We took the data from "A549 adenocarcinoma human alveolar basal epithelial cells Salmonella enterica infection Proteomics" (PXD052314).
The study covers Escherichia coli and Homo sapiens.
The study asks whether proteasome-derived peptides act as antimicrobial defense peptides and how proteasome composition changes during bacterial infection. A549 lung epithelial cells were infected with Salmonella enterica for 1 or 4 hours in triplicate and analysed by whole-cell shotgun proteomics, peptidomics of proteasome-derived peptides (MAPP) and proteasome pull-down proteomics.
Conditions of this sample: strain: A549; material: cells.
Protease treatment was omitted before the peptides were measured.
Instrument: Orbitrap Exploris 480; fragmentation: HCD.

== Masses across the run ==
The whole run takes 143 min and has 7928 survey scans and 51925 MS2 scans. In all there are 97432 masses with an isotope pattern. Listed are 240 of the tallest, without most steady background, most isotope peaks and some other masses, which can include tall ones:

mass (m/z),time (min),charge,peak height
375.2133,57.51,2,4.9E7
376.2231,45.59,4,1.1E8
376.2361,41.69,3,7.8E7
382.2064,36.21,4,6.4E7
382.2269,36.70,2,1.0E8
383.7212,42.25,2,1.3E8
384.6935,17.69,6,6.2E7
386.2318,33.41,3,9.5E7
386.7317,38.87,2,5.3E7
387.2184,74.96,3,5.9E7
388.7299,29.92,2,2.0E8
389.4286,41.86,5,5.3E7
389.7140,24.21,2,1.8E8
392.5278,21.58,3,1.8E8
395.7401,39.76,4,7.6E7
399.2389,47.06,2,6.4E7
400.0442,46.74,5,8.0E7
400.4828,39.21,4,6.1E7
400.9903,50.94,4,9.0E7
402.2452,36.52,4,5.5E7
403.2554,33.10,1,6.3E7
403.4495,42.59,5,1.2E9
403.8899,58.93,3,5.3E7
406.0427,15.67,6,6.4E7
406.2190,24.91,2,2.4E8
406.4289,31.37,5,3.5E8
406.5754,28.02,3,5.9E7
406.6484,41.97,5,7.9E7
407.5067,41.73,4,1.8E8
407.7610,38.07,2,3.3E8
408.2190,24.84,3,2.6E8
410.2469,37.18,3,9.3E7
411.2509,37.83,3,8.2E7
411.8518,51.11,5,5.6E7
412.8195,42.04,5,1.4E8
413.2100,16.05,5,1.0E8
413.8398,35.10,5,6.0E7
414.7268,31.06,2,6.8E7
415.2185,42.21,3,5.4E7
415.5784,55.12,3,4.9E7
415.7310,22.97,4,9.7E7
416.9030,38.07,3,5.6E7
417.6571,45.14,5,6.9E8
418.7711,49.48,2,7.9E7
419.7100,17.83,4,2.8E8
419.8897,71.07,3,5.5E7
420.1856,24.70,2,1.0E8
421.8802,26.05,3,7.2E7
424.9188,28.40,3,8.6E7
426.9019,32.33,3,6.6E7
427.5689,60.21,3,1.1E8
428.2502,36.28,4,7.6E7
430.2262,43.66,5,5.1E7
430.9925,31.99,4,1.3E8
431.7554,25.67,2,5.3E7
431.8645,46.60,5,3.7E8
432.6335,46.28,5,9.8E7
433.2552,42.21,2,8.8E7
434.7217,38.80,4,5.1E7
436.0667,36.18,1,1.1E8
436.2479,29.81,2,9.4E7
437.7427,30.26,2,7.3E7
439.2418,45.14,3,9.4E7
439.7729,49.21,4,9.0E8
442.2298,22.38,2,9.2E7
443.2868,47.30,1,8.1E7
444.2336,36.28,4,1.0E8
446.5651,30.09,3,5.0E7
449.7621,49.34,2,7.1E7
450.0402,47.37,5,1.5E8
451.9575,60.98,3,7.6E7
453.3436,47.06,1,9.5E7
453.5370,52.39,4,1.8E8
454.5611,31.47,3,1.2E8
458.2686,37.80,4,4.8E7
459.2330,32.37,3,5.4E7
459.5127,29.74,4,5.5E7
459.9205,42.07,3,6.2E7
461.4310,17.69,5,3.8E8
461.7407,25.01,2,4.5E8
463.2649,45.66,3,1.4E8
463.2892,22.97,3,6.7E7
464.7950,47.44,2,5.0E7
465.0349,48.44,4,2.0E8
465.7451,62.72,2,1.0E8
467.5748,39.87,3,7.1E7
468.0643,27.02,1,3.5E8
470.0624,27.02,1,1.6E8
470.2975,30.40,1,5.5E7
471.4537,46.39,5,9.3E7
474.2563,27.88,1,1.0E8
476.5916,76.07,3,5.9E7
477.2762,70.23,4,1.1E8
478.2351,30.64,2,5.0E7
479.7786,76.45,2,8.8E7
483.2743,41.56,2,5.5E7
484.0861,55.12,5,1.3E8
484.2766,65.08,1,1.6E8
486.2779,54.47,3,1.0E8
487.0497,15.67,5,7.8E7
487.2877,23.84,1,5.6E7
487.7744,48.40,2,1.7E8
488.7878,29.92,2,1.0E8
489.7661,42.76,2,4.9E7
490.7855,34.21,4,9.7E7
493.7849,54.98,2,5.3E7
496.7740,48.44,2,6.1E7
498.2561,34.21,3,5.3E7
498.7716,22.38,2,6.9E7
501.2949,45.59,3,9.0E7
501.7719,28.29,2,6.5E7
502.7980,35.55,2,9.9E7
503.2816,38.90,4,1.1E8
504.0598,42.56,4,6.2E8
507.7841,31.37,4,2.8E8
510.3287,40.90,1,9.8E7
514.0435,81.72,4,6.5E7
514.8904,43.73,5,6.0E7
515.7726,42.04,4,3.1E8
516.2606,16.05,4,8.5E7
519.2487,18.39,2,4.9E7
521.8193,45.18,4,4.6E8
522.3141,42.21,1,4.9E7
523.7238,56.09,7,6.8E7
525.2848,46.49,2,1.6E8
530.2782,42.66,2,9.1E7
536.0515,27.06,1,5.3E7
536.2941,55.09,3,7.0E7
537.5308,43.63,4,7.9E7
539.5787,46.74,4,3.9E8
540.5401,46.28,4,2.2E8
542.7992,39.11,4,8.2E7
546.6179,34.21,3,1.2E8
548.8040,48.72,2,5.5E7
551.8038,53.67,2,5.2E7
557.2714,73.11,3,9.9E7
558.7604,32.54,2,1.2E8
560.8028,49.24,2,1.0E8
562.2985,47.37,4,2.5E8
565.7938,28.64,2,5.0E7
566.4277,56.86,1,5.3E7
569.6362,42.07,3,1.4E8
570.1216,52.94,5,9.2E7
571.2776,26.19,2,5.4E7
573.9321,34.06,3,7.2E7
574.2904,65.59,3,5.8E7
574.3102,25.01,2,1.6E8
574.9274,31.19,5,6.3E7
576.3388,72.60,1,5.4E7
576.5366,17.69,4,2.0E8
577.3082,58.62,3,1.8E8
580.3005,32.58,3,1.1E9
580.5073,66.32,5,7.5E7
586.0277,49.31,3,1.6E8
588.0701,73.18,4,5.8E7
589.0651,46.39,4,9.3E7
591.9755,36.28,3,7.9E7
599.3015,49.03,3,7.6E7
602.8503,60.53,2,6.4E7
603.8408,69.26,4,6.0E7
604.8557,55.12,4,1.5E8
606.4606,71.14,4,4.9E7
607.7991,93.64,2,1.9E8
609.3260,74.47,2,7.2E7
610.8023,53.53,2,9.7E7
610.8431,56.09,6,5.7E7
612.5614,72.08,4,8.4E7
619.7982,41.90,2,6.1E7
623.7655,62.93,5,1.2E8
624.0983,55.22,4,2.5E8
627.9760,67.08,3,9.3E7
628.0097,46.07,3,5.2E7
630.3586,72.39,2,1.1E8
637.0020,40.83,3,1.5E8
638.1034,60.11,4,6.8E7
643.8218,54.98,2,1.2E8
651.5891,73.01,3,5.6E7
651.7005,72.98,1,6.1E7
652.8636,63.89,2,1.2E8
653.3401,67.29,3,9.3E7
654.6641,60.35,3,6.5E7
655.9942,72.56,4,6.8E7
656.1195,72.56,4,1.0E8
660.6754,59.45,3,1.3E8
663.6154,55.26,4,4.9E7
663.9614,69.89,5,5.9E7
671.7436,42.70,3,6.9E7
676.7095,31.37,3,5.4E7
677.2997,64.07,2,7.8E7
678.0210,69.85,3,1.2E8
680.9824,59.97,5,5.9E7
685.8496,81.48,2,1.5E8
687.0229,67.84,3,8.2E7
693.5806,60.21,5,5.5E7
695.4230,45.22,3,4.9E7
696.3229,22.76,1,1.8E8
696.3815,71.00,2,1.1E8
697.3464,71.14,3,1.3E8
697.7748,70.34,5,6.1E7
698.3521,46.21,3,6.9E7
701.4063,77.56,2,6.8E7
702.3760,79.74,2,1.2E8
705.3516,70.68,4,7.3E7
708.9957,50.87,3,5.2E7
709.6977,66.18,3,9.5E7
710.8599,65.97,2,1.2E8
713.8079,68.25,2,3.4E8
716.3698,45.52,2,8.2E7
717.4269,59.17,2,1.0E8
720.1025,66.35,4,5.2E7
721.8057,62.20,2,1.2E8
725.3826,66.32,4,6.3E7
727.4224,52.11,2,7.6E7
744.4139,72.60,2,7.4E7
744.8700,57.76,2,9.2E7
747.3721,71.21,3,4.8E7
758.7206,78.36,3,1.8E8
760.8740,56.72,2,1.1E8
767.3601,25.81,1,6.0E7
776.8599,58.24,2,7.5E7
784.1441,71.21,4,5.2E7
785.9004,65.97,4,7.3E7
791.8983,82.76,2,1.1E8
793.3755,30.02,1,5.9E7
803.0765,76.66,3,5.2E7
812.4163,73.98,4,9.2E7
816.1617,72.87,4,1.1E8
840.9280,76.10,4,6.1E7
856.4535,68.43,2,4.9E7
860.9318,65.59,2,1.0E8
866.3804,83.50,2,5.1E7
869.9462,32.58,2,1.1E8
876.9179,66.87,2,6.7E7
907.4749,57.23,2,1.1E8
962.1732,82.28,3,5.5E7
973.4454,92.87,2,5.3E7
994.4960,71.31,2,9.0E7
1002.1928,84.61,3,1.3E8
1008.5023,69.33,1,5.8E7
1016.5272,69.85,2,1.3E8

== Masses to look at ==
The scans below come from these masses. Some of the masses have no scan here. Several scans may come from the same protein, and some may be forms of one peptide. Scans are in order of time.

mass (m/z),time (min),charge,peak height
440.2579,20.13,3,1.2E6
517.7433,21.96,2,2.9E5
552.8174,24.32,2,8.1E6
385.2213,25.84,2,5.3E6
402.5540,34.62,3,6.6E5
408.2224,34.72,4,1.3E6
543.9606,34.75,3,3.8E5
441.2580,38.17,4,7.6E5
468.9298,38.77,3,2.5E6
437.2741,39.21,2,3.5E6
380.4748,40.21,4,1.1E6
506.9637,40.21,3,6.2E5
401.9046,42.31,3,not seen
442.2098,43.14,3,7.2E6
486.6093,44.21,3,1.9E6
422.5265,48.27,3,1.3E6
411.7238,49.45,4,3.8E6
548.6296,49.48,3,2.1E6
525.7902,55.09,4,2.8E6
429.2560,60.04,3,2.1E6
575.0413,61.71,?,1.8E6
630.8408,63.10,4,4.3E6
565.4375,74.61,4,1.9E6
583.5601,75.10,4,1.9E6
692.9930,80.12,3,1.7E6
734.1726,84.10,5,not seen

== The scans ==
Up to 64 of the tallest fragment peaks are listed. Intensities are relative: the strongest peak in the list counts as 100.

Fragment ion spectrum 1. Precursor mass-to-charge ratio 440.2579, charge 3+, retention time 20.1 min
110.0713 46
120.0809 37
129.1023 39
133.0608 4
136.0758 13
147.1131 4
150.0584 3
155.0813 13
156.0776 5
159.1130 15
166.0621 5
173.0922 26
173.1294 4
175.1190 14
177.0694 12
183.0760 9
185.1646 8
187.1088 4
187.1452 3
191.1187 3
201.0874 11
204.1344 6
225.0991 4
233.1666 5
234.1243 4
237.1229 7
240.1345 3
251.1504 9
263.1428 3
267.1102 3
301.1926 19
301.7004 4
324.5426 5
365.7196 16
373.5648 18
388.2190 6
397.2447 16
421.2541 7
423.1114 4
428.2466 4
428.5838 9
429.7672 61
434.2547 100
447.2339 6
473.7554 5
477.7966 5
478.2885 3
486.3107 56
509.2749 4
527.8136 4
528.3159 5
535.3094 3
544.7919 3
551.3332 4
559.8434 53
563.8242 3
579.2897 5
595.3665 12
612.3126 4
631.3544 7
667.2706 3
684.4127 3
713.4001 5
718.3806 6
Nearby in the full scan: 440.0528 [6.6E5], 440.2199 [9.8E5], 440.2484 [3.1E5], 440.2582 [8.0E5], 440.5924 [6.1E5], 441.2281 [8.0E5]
Rank 1: EAFLKEAARKR
Probability correct: 0.99
From: Translation initiation factor eIF2B subunit beta (EIF2B2, P49770)
Fragment annotation:
immonium F: 120.0809
a2: 173.0922
y1: 175.1190
b2-H2O: 183.0760
b2: 201.0874
y8+++: 324.5426
y6++: 365.7196
y9+++: 373.5648
y10+++: 397.2447
y7-NH3++: 421.2541
y7++: 429.7672
parent-H2O+++: 434.2547
y8-NH3++: 477.7966
y8++: 486.3107
y9-NH3++: 551.3332
y9++: 559.8434
b10-H2O++: 563.8242
y10++: 595.3665
y6-NH3: 713.4001
b6: 718.3806

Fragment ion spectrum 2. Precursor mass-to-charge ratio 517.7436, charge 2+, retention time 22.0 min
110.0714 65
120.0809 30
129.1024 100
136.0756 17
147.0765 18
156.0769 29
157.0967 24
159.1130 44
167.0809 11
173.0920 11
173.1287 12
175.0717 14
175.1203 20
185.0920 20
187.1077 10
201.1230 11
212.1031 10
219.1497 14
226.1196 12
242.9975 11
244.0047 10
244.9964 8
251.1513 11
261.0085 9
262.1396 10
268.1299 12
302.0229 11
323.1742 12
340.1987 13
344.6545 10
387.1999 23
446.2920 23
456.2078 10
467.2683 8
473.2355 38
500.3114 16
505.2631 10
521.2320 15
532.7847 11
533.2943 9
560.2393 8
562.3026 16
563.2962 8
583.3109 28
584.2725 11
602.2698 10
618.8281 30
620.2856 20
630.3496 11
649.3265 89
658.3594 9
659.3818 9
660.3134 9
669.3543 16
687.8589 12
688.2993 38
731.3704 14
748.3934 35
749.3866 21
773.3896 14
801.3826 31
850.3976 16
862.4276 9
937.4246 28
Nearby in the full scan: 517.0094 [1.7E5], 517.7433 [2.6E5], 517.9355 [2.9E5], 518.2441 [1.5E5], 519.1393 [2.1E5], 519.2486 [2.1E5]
Rank 1: PSTFEPNKD
Probability correct: 0.99
From: Calpain-2 catalytic subunit (CAPN2, P17655)
Fragment annotation:
immonium F: 120.0809
a2: 157.0967
b2-H2O: 167.0809
b2: 185.0920
y2: 262.1396
b3-H2O: 268.1299
y4-NH3: 456.2078
y4: 473.2355
y5-H2O: 584.2725
y7: 850.3976
y8: 937.4246

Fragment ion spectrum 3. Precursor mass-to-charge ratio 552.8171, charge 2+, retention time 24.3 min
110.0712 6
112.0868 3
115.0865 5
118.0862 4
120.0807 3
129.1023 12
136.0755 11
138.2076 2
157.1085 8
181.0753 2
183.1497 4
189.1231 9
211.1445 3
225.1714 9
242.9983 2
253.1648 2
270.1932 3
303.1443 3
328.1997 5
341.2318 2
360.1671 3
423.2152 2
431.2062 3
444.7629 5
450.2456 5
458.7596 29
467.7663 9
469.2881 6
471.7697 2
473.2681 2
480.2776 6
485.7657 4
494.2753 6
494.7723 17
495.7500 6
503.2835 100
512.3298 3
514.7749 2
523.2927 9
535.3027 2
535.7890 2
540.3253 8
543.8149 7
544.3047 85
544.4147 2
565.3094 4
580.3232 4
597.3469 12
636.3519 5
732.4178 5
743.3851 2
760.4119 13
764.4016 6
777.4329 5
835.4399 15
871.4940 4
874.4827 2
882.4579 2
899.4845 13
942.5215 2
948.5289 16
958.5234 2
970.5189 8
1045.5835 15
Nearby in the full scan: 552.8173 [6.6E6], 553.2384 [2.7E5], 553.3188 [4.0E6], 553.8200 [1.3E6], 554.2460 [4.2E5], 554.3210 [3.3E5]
Rank 1: no reliable match

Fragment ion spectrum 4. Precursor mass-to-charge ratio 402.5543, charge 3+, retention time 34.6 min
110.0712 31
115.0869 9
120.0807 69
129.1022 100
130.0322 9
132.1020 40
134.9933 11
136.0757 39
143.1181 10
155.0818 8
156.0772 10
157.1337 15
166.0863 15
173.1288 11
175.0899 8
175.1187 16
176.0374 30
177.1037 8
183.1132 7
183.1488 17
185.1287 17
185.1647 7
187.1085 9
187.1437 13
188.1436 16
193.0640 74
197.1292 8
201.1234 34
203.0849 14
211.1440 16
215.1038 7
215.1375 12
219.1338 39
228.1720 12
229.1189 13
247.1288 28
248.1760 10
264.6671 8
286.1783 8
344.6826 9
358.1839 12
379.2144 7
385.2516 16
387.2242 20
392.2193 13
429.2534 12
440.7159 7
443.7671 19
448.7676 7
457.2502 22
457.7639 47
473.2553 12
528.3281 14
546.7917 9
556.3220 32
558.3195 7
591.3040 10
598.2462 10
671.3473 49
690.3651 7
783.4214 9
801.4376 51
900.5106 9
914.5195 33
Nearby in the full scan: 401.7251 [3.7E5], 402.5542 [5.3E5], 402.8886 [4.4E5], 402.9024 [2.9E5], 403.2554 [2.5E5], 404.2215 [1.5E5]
Rank 1: KHHSTPLIVCA
Probability correct: 0.99
From: Translation initiation factor eIF2B subunit beta (EIF2B2, P49770)
Fragment annotation:
immonium H: 110.0712
y2: 193.0640
b6++: 344.6826
b7-H2O++: 392.2193
internal LIVC: 429.2534
b8++: 457.7639
b5: 591.3040
b7-H2O: 783.4214
b7: 801.4376
b8: 914.5195

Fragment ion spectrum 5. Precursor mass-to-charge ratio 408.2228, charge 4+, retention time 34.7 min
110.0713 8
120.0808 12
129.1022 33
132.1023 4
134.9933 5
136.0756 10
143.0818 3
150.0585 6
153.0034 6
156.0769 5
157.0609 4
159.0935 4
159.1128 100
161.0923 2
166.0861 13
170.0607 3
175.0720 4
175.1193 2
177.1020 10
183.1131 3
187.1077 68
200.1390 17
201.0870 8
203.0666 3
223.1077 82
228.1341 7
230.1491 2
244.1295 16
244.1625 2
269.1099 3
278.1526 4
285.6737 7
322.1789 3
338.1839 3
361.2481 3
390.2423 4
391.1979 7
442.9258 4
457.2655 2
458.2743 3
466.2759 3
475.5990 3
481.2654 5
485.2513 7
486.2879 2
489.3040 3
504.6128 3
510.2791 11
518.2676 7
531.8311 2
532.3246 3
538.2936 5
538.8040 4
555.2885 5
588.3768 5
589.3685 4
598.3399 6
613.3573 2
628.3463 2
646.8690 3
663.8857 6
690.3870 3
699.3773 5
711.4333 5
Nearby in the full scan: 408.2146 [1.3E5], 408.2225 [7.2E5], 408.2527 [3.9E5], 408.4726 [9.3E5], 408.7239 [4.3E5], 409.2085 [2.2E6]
Rank 1: TSDTYKKWKLTKM
Probability correct: 0.90
From: Calpain-2 catalytic subunit (CAPN2, P17655)
Fragment annotation:
immonium Y: 136.0756
y1: 150.0585
immonium W: 159.0935
a2: 161.0923
y2: 278.1526
y10+++: 442.9258
y11+++: 481.2654
y12+++: 510.2791
y8++: 531.8311
y9++: 613.3573
y10++: 663.8857

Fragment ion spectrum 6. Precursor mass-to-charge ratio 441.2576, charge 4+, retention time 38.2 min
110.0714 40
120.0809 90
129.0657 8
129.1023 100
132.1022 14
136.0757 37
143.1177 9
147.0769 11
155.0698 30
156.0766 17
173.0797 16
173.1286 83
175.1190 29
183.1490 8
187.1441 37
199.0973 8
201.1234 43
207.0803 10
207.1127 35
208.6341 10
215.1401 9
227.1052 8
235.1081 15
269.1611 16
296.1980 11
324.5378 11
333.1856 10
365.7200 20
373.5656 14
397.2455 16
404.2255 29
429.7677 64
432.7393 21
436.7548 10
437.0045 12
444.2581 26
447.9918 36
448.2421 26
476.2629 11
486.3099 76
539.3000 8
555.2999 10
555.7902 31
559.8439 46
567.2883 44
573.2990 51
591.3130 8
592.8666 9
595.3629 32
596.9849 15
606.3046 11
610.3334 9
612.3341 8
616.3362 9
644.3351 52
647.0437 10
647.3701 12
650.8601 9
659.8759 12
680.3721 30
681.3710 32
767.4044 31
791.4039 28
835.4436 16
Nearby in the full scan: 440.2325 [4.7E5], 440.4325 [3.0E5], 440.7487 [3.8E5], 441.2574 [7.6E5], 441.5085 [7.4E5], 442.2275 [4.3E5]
Relative to scan 1, this peptide measures about 443.25 Da heavier. The peaks in common include scan 1's y1, y6++, y7++, y8++, y9++, y9+++, y10++ and y10+++. Shifted by that mass: scan 1's b2 to 644.3351 (b6 here).
Rank 1: SRTVEAFLKEAARKR
Probability correct: 0.99
From: Translation initiation factor eIF2B subunit beta (EIF2B2, P49770)
Fragment annotation:
immonium F: 120.0809
y1: 175.1190
y6++: 365.7200
y9+++: 373.5656
y10+++: 397.2455
y7++: 429.7677
parent-H2O++++: 436.7548
parent-NH3++++: 437.0045
b4: 444.2581
y8++: 486.3099
y9++: 559.8439
b5: 573.2990
y10++: 595.3629
b6: 644.3351
b7: 791.4039

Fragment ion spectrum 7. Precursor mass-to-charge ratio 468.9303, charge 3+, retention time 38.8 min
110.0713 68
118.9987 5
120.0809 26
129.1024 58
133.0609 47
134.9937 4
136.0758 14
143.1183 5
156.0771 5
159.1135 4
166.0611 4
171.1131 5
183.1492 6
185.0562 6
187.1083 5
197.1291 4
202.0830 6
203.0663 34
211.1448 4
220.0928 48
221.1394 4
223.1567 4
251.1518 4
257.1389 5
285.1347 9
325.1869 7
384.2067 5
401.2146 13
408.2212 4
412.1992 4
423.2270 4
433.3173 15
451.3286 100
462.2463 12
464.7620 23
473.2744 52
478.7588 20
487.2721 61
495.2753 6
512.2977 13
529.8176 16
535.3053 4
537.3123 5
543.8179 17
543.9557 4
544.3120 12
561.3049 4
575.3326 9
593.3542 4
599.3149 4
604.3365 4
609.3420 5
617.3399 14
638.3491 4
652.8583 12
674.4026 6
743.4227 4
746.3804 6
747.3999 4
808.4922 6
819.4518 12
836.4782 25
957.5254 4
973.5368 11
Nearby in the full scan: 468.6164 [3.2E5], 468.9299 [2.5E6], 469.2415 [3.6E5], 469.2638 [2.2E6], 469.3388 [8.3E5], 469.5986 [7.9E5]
Rank 1: KVFHPNIHIVSN
Probability correct: 0.99
From: 7-methylguanosine phosphate-specific 5'-nucleotidase (NT5C3B, Q969T7)
Fragment annotation:
immonium H: 110.0713
immonium F: 120.0809
y1: 133.0609
internal VS-CO: 159.1135
internal VS: 187.1083
y2-H2O: 202.0830
y2-NH3: 203.0663
b2-NH3: 211.1448
y2: 220.0928
internal IH-CO: 223.1567
internal IH: 251.1518
internal FH-CO: 257.1389
internal FH: 285.1347
internal PNI: 325.1869
internal HPNI: 462.2463
b8-NH3++: 478.7588
b8++: 487.2721
b4-NH3: 495.2753
b4: 512.2977
b9-NH3++: 535.3053
b9++: 543.8179
internal PNIHI: 575.3326
b10++: 593.3542
internal PNIHIV: 674.4026
b7-NH3: 819.4518
b7: 836.4782
b8: 973.5368

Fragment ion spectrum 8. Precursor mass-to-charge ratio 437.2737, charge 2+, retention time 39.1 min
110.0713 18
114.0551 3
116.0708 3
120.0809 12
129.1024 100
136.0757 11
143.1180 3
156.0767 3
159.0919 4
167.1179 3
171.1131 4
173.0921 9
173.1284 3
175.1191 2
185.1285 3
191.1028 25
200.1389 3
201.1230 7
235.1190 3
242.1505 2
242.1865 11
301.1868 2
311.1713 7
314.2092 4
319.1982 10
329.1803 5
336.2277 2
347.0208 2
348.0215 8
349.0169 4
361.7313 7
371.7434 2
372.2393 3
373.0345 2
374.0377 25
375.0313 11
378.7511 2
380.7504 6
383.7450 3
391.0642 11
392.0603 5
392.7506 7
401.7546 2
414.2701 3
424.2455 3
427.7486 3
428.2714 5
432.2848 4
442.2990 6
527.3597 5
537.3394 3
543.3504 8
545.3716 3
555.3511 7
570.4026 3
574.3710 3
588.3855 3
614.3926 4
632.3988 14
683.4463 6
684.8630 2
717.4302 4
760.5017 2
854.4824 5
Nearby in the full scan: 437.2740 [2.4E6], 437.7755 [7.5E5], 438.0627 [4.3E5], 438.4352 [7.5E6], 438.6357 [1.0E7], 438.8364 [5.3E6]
Rank 1: KAELLKTA
Probability correct: 0.99
From: CD109 antigen (CD109, Q6YHK3)
Fragment annotation:
y2-H2O: 173.0921
y2: 191.1028
b2: 200.1389
a3: 301.1868
b3-H2O: 311.1713
y3: 319.1982
b3: 329.1803
b7-H2O++: 383.7450
b7++: 392.7506
y4-H2O: 414.2701
parent-H2O++: 428.2714
y4: 432.2848
y5-H2O: 527.3597
b5-H2O: 537.3394
y5: 545.3716
b5: 555.3511
b6: 683.4463

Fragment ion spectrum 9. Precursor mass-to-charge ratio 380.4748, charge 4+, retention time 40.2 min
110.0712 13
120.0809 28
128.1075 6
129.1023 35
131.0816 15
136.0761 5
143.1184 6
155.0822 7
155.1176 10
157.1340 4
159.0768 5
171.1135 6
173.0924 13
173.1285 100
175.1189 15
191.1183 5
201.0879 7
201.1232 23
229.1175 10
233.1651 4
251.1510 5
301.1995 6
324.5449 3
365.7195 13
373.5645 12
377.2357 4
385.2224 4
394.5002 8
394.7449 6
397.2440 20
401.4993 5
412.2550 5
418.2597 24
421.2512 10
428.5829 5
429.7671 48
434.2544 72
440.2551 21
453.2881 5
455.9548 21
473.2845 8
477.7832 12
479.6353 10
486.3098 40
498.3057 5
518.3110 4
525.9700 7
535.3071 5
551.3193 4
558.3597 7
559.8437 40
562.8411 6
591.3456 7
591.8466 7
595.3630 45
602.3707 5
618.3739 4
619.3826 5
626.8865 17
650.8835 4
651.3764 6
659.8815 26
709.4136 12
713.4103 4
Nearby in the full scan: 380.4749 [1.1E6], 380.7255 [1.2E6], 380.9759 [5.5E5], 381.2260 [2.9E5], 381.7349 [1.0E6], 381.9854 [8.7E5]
Against scan 1, this peptide measures about 200.12 Da heavier. The peaks in common include scan 1's y6++, y7++, y8++, y8+++, y9++, y9+++, y10++ and y10+++.
Rank 1: TVEAFLKEAARKR
Probability correct: 0.99
From: Translation initiation factor eIF2B subunit beta (EIF2B2, P49770)
Fragment annotation:
immonium F: 120.0809
internal EA-CO: 173.0924
a2: 173.1285
y1: 175.1189
internal EA: 201.0879
b2: 201.1232
internal VE: 229.1175
y5++: 301.1995
y8+++: 324.5449
y6++: 365.7195
y9+++: 373.5645
y10+++: 397.2440
y7-NH3++: 421.2512
y7++: 429.7671
y11+++: 440.2551
y12+++: 473.2845
y8++: 486.3098
y9++: 559.8437
y10++: 595.3630
y11-H2O++: 650.8835
y11-NH3++: 651.3764
y11++: 659.8815
y12++: 709.4136
y6-NH3: 713.4103

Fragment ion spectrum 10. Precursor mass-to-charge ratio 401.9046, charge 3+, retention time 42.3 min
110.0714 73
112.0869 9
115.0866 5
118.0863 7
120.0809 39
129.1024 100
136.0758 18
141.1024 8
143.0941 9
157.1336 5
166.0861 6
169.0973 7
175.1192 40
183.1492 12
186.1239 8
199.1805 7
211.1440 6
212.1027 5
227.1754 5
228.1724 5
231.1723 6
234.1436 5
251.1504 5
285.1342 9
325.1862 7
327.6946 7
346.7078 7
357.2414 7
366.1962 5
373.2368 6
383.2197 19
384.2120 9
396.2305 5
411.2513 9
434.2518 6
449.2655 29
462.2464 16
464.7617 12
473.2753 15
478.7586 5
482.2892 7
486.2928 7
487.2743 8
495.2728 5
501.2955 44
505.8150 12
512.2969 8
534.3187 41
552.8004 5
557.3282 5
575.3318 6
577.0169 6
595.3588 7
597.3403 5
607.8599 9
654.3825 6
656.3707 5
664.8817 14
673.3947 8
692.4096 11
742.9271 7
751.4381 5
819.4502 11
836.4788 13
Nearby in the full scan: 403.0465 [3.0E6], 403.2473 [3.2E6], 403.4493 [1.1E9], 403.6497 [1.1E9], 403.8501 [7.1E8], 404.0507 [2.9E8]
Against scan 7, the neutral mass is about 201.08 Da lighter. Shared peaks include that scan's b4, b7 and b8++.
Rank 1: KVFHPNIHIV
Probability correct: 0.99
From: 7-methylguanosine phosphate-specific 5'-nucleotidase (NT5C3B, Q969T7)
Fragment annotation:
immonium H: 110.0714
y1: 118.0863
immonium F: 120.0809
b2-NH3: 211.1440
b2: 228.1724
y2: 231.1723
internal PNI: 325.1862
y6++: 346.7078
parent-NH3+++: 396.2305
internal HPNI: 462.2464
b8-NH3++: 478.7586
b8++: 487.2743
b4-NH3: 495.2728
b4: 512.2969
internal PNIHI: 575.3318
y5: 595.3588
y6: 692.4096
b7-NH3: 819.4502
b7: 836.4788

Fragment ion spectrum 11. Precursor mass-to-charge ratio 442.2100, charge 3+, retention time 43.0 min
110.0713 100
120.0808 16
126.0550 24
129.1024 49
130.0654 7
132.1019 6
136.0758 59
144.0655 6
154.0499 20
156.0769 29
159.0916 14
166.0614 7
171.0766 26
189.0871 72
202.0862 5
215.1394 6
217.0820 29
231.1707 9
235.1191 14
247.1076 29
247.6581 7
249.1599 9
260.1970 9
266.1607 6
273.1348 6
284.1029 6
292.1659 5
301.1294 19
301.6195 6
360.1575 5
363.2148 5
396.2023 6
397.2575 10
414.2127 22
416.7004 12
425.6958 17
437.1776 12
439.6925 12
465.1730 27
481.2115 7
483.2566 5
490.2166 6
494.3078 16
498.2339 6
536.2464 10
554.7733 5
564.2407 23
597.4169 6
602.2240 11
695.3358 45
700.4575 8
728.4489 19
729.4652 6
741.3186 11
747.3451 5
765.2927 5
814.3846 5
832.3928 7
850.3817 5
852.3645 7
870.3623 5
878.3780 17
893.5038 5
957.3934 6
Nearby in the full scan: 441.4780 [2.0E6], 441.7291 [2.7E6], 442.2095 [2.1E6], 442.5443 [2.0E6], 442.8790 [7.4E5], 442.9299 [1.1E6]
Rank 1: SELYHPDDHVL
Probability correct: 0.99
From: Translation initiation factor eIF2B subunit beta (EIF2B2, P49770)
Fragment annotation:
immonium H: 110.0713
y1: 132.1019
immonium Y: 136.0758
a2: 189.0871
b2: 217.0820
y2: 231.1707
internal LYH: 414.2127
y7++: 416.7004
internal HPDD: 465.1730
y4: 483.2566
y8++: 498.2339
y9++: 554.7733
internal PDDHV: 564.2407
y6: 695.3358
y7-H2O: 814.3846
y7: 832.3928
b8: 957.3934

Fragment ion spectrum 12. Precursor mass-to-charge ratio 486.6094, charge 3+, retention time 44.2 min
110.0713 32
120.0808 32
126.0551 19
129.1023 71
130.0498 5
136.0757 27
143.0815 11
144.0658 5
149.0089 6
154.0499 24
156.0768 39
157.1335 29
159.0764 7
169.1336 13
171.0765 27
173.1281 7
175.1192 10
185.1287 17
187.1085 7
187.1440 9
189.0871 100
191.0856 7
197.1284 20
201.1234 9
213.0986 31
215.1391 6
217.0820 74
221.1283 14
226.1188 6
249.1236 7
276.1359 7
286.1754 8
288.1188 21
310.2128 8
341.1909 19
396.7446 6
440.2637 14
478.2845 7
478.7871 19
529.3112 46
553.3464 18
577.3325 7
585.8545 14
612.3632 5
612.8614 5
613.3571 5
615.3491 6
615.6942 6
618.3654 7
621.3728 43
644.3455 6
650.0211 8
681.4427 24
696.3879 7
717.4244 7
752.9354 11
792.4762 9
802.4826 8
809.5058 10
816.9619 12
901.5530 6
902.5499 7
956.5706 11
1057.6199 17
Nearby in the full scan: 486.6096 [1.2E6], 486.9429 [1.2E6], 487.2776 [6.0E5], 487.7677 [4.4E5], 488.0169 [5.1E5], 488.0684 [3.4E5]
Rank 1: SEAITFQKLVKGH
Probability correct: 0.99
From: Calpain-2 catalytic subunit (CAPN2, P17655)
Fragment annotation:
immonium H: 110.0713
immonium F: 120.0808
y1: 156.0768
internal AI-CO: 157.1335
internal AI: 185.1287
internal IT-CO: 187.1440
a2: 189.0871
internal IT-H2O: 197.1284
y2: 213.0986
internal IT: 215.1391
b2: 217.0820
internal TF-CO: 221.1283
internal TF: 249.1236
internal FQ: 276.1359
internal AIT: 286.1754
b3: 288.1188
y3: 341.1909
y7-NH3++: 396.7446
y4: 440.2637
y8++: 478.7871
y9++: 529.3112
y5: 553.3464
y10++: 585.8545
y11-H2O++: 612.3632
y11-NH3++: 612.8614
y11++: 621.3728
y6: 681.4427
y7-NH3: 792.4762
y7: 809.5058
y8: 956.5706
y9: 1057.6199

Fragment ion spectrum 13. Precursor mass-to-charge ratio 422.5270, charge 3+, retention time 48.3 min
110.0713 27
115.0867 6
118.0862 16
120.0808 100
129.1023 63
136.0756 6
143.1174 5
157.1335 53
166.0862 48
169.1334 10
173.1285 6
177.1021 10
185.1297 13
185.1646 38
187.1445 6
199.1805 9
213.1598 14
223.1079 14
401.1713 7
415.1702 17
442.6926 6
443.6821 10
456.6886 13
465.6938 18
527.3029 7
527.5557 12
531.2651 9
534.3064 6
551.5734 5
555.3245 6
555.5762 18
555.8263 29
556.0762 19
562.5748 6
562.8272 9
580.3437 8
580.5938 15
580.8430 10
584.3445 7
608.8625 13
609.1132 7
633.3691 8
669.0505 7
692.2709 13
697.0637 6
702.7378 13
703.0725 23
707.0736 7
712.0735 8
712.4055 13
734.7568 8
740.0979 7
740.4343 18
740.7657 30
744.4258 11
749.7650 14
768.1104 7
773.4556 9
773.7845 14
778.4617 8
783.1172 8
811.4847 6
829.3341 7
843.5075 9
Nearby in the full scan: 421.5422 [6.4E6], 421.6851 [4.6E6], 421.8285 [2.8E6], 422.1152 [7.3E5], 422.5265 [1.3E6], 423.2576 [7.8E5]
Rank 1: KMGEDMHTIGF
Probability correct: 0.95
From: Calpain-2 catalytic subunit (CAPN2, P17655)
Fragment annotation:
immonium H: 110.0713
immonium F: 120.0808
y1: 166.0862
y2: 223.1079
b7++: 415.1702
b8-H2O++: 456.6886
b8++: 465.6938
b6: 692.2709
b7: 829.3341

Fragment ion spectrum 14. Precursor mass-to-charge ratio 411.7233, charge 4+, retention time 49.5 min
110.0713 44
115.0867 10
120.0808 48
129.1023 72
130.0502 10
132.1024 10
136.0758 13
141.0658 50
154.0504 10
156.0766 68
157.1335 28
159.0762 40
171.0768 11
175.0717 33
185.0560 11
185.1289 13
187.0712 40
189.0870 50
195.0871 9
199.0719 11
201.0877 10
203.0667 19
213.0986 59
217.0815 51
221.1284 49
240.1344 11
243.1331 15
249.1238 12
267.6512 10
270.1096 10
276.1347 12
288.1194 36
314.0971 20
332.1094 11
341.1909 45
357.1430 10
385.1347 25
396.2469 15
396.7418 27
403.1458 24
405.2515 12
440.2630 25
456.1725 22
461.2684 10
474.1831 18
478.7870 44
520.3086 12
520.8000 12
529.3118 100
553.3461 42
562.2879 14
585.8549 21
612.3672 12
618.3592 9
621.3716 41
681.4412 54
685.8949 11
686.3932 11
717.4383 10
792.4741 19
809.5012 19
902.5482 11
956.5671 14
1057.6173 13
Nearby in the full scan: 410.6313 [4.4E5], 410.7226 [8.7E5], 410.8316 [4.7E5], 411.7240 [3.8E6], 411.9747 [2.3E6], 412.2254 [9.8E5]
Against scan 12, this peptide measures about 186.06 Da heavier. The peaks in common include scan 12's y6, y7, y8, y8++, y9, y9++, y10++ and y11++. Moved by the same mass: that scan's b2 to 403.1458 (b4 here), b3 to 474.1831 (b5 here).
Rank 1: ADSEAITFQKLVKGH
Probability correct: 0.99
From: Calpain-2 catalytic subunit (CAPN2, P17655)
Fragment annotation:
immonium H: 110.0713
immonium F: 120.0808
y1: 156.0766
internal AI-CO: 157.1335
a2: 159.0762
internal DS-CO: 175.0717
internal DS-H2O: 185.0560
internal AI: 185.1289
b2: 187.0712
internal SE-CO: 189.0870
y2-H2O: 195.0871
internal SE-H2O: 199.0719
internal EA: 201.0877
internal DS: 203.0667
y2: 213.0986
internal SE: 217.0815
internal TF-CO: 221.1284
internal TF: 249.1238
internal SEA-H2O: 270.1096
internal FQ: 276.1347
internal SEA: 288.1194
internal DSE-H2O: 314.0971
internal DSE: 332.1094
y3: 341.1909
b4-H2O: 385.1347
y7-NH3++: 396.7418
b4: 403.1458
y7++: 405.2515
y4: 440.2630
b5-H2O: 456.1725
b5: 474.1831
y8++: 478.7870
y9-H2O++: 520.3086
y9-NH3++: 520.8000
y9++: 529.3118
y5: 553.3461
y10++: 585.8549
y11-H2O++: 612.3672
y11++: 621.3716
y6: 681.4412
y12++: 685.8949
y12++ isotope: 686.3932
y7-NH3: 792.4741
y7: 809.5012
y8: 956.5671
y9: 1057.6173

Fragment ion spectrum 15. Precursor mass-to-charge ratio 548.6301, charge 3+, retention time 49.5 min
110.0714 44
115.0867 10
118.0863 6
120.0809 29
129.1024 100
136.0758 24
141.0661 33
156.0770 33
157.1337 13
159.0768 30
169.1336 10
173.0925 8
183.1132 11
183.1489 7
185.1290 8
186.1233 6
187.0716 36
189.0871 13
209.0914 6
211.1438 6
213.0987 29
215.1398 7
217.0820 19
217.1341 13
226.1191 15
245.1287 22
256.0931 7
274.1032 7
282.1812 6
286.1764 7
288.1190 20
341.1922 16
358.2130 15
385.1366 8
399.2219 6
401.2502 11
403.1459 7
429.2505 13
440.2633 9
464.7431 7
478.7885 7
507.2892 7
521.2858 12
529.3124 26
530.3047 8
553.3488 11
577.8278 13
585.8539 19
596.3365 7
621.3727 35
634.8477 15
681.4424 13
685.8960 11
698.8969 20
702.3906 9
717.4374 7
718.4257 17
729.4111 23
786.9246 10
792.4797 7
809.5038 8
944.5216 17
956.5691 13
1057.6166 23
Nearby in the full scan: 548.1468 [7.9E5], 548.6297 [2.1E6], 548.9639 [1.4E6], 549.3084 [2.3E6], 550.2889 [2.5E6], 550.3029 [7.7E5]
The same neutral mass as scan 14, in a different charge state and at about the same time. Shared peaks include that scan's y7, y8, y8++, y9, y9++, y10++, y11++ and y12++.
Rank 1: ADSEAITFQKLVKGH
Probability correct: 0.99
From: Calpain-2 catalytic subunit (CAPN2, P17655)
Fragment annotation:
immonium H: 110.0714
immonium F: 120.0809
y1: 156.0770
internal AI-CO: 157.1337
a2: 159.0768
internal AI: 185.1290
internal KG: 186.1233
b2: 187.0716
internal SE-CO: 189.0871
y2: 213.0987
internal IT: 215.1398
internal SE: 217.0820
b3-H2O: 256.0931
b3: 274.1032
internal AIT: 286.1764
internal SEA: 288.1190
y3: 341.1922
b4-H2O: 385.1366
b4: 403.1459
y4: 440.2633
y8++: 478.7885
y9++: 529.3124
y5: 553.3488
y10++: 585.8539
y11++: 621.3727
y6: 681.4424
y12++: 685.8960
y13++: 729.4111
y14++: 786.9246
y7-NH3: 792.4797
y7: 809.5038
y8: 956.5691
y9: 1057.6166

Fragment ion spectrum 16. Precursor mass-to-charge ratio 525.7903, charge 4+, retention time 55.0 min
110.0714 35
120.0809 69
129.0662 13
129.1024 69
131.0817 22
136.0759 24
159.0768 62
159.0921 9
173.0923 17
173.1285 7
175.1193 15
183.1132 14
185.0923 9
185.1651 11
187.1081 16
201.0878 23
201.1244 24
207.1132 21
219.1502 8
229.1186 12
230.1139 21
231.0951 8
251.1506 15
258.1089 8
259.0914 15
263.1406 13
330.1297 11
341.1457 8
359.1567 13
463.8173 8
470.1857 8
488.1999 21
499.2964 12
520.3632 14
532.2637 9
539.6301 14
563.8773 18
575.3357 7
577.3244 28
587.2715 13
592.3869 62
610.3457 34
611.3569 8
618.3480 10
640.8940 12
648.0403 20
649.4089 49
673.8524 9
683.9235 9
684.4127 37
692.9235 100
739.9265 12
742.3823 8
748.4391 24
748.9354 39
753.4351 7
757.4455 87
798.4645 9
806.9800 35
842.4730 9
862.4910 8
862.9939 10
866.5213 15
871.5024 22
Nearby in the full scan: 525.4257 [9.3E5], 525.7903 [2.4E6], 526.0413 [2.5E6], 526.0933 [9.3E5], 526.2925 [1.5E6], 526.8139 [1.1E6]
Rank 1: TGAEEVESNGSLQKLIRIR
Probability correct: 0.99
From: Calpain-2 catalytic subunit (CAPN2, P17655)
Fragment annotation:
internal GA: 129.0662
a2: 131.0817
b2: 159.0768
internal AE-CO: 173.0923
internal SL-CO: 173.1285
y1: 175.1193
internal SL-H2O: 183.1132
internal AE: 201.0878
internal SL: 201.1244
internal EV: 229.1186
b3: 230.1139
internal GAE: 258.1089
internal EE: 259.0914
internal AEE: 330.1297
b4-H2O: 341.1457
b4: 359.1567
y7++: 463.8173
b5-H2O: 470.1857
b5: 488.1999
y8++: 520.3632
y9++: 563.8773
b6: 587.2715
y10++: 592.3869
y11-NH3++: 640.8940
y11++: 649.4089
y12-H2O++: 683.9235
y12-NH3++: 684.4127
y12++: 692.9235
y13-H2O++: 748.4391
y13-NH3++: 748.9354
y13++: 757.4455
y14-NH3++: 798.4645
y14++: 806.9800
y15-H2O++: 862.4910
y15-NH3++: 862.9939
y15++: 871.5024

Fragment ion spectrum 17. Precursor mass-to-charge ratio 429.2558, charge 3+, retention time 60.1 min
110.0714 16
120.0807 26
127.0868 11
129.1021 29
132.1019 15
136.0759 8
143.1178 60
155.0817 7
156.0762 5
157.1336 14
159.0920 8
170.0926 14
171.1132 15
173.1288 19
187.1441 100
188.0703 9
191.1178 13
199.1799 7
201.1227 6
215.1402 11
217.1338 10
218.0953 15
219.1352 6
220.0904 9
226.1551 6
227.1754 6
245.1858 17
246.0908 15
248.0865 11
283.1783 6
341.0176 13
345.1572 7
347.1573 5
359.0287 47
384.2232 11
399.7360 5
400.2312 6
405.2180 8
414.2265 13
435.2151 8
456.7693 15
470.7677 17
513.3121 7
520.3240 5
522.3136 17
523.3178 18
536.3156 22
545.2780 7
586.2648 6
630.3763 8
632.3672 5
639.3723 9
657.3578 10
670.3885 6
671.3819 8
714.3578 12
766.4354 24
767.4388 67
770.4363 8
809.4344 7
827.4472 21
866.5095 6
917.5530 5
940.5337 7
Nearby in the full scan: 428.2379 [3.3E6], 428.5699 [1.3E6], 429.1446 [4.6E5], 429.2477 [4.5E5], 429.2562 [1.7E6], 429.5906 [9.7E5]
Rank 1: not identified

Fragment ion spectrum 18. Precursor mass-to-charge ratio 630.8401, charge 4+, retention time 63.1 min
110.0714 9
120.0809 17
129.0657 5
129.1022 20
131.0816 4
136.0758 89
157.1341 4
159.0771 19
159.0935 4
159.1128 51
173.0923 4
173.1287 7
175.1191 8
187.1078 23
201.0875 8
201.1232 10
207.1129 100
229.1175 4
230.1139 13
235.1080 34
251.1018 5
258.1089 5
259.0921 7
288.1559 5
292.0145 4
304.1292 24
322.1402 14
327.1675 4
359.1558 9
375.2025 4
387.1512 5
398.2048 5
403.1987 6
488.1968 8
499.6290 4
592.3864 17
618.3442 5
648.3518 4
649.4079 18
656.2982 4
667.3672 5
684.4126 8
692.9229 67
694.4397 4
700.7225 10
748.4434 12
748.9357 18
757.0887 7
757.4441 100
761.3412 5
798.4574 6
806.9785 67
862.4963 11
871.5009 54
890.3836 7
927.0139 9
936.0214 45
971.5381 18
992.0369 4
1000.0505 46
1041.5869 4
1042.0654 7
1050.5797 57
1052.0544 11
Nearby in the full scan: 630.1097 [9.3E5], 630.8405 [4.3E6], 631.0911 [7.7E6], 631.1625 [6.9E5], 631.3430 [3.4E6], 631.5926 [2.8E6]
Relative to scan 16, this peptide measures about 420.20 Da heavier. Recurring here: that scan's y1, y10++, y11++, y12++, y13++, y14++ and y15++.
Rank 1: AYSVTGAEEVESNGSLQKLIRIR
Probability correct: 0.99
From: Calpain-2 catalytic subunit (CAPN2, P17655)
Fragment annotation:
internal GA: 129.0657
internal TG-CO: 131.0816
immonium Y: 136.0758
internal TG: 159.0771
internal SV-CO: 159.1128
internal AE-CO: 173.0923
internal VT-CO: 173.1287
y1: 175.1191
internal SV: 187.1078
internal AE: 201.0875
internal VT: 201.1232
a2: 207.1129
internal EV: 229.1175
internal TGA: 230.1139
b2: 235.1080
internal YS: 251.1018
internal GAE: 258.1089
internal EE: 259.0921
internal SVT: 288.1559
b3-H2O: 304.1292
b3: 322.1402
internal TGAE: 359.1558
internal GAEE: 387.1512
b4-H2O: 403.1987
y10++: 592.3864
y11++: 649.4079
y12-NH3++: 684.4126
y12++: 692.9229
y19+++: 700.7225
y13-H2O++: 748.4434
y13-NH3++: 748.9357
y13++: 757.4441
b8-H2O: 761.3412
y14++: 806.9785
y15-H2O++: 862.4963
y15++: 871.5009
b9-H2O: 890.3836
y16-H2O++: 927.0139
y16++: 936.0214
y17++: 971.5381
y18++: 1000.0505
y19-NH3++: 1042.0654
y19++: 1050.5797

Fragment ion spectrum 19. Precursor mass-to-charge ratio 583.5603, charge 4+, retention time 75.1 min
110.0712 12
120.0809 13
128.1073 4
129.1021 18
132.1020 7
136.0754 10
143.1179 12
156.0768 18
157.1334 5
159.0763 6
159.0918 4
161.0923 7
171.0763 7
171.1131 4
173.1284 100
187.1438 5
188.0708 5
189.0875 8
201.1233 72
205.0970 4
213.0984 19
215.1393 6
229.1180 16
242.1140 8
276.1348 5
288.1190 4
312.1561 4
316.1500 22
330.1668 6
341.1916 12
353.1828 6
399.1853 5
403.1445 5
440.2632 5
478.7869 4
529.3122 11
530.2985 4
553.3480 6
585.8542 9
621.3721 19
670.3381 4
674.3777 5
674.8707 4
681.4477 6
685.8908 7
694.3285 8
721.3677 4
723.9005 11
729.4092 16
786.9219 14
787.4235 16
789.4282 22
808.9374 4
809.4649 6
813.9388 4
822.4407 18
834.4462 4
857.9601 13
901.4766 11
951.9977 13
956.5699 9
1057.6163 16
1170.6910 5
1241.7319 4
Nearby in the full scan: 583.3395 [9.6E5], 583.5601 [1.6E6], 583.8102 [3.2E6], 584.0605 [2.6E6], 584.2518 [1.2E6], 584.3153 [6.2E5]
Against scan 15, the neutral mass is about 687.34 Da heavier. Recurring here: scan 15's y8++, y9, y9++, y10++, y11++, y12++, y13++ and y14++.
Rank 1: SIDITSAADSEAITFQKLVKGH
Probability correct: 0.99
From: Calpain-2 catalytic subunit (CAPN2, P17655)
Fragment annotation:
immonium H: 110.0712
immonium F: 120.0809
y1: 156.0768
internal SA: 159.0763
internal TS-CO: 161.0923
internal TS-H2O: 171.0763
a2: 173.1284
internal IT-CO: 187.1438
internal TS: 189.0875
b2: 201.1233
y2: 213.0984
internal IT: 215.1393
internal ID: 229.1180
internal FQ: 276.1348
internal SEA: 288.1190
internal DIT-H2O: 312.1561
b3: 316.1500
internal DIT: 330.1668
y3: 341.1916
internal ADSE: 403.1445
y4: 440.2632
y8++: 478.7869
y9++: 529.3122
y5: 553.3480
y10++: 585.8542
y11++: 621.3721
b7-H2O: 670.3381
y12++: 685.8908
y13++: 729.4092
y14++: 786.9219
y14++ isotope: 787.4235
y15++: 822.4407
y16++: 857.9601
y17++: 901.4766
y18++: 951.9977
y8: 956.5699
y9: 1057.6163
y10: 1170.6910
y11: 1241.7319

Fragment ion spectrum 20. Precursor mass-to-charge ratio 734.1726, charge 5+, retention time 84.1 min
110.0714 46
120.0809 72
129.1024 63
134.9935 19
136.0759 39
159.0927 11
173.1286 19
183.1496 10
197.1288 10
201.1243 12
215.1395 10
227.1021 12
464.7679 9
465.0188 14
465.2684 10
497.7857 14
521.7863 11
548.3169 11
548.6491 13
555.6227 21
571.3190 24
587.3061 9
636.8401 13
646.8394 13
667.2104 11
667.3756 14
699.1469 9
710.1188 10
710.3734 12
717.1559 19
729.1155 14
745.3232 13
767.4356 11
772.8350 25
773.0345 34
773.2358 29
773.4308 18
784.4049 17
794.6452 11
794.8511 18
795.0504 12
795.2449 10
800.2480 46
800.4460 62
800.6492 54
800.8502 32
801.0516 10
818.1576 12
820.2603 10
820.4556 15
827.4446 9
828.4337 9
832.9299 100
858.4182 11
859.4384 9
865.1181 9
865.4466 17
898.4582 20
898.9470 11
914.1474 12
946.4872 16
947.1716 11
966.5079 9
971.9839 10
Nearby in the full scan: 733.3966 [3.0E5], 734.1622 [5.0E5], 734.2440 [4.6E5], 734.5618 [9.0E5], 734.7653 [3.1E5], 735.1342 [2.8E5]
Rank 1: not identified

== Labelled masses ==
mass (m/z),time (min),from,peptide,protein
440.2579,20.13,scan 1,EAFLKEAARKR,EIF2B2
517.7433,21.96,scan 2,PSTFEPNKD,CAPN2
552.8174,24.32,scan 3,unlabelled,-
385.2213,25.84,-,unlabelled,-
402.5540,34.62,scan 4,KHHSTPLIVCA,EIF2B2
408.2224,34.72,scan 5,TSDTYKKWKLTKM,CAPN2
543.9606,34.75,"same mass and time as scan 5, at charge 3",TSDTYKKWKLTKM,CAPN2
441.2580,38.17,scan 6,SRTVEAFLKEAARKR,EIF2B2
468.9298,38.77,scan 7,KVFHPNIHIVSN,NT5C3B
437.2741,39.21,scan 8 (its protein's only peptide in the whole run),KAELLKTA,CD109 (rests on one peptide)
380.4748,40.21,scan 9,TVEAFLKEAARKR,EIF2B2
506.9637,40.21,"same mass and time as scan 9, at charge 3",TVEAFLKEAARKR,EIF2B2
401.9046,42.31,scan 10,KVFHPNIHIV,NT5C3B
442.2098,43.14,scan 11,SELYHPDDHVL,EIF2B2
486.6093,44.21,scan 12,SEAITFQKLVKGH,CAPN2
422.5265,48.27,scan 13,KMGEDMHTIGF,CAPN2
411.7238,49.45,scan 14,ADSEAITFQKLVKGH,CAPN2
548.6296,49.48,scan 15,ADSEAITFQKLVKGH,CAPN2
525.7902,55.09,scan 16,TGAEEVESNGSLQKLIRIR,CAPN2
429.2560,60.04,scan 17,unlabelled,-
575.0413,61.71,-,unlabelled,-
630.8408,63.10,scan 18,AYSVTGAEEVESNGSLQKLIRIR,CAPN2
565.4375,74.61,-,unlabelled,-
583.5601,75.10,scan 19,SIDITSAADSEAITFQKLVKGH,CAPN2
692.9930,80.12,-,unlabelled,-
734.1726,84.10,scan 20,unlabelled,-

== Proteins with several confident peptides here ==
- Scans 1, 4, 6, 9 and 11: 5 peptides of Translation initiation factor eIF2B subunit beta (EIF2B2, P49770). These scans cover residues 171-185, 259-269 and 341-351 of its 351 residues.
- Scans 2, 5, 12, 13, 14, 15, 16, 18 and 19: 8 peptides of Calpain-2 catalytic subunit (CAPN2, P17655). These scans cover residues 241-285, 349-361, 421-431 and 486-494 of its 700 residues.
- Scans 7 and 10: 2 peptides of 7-methylguanosine phosphate-specific 5'-nucleotidase (NT5C3B, Q969T7). These scans cover residues 171-182 of its 300 residues.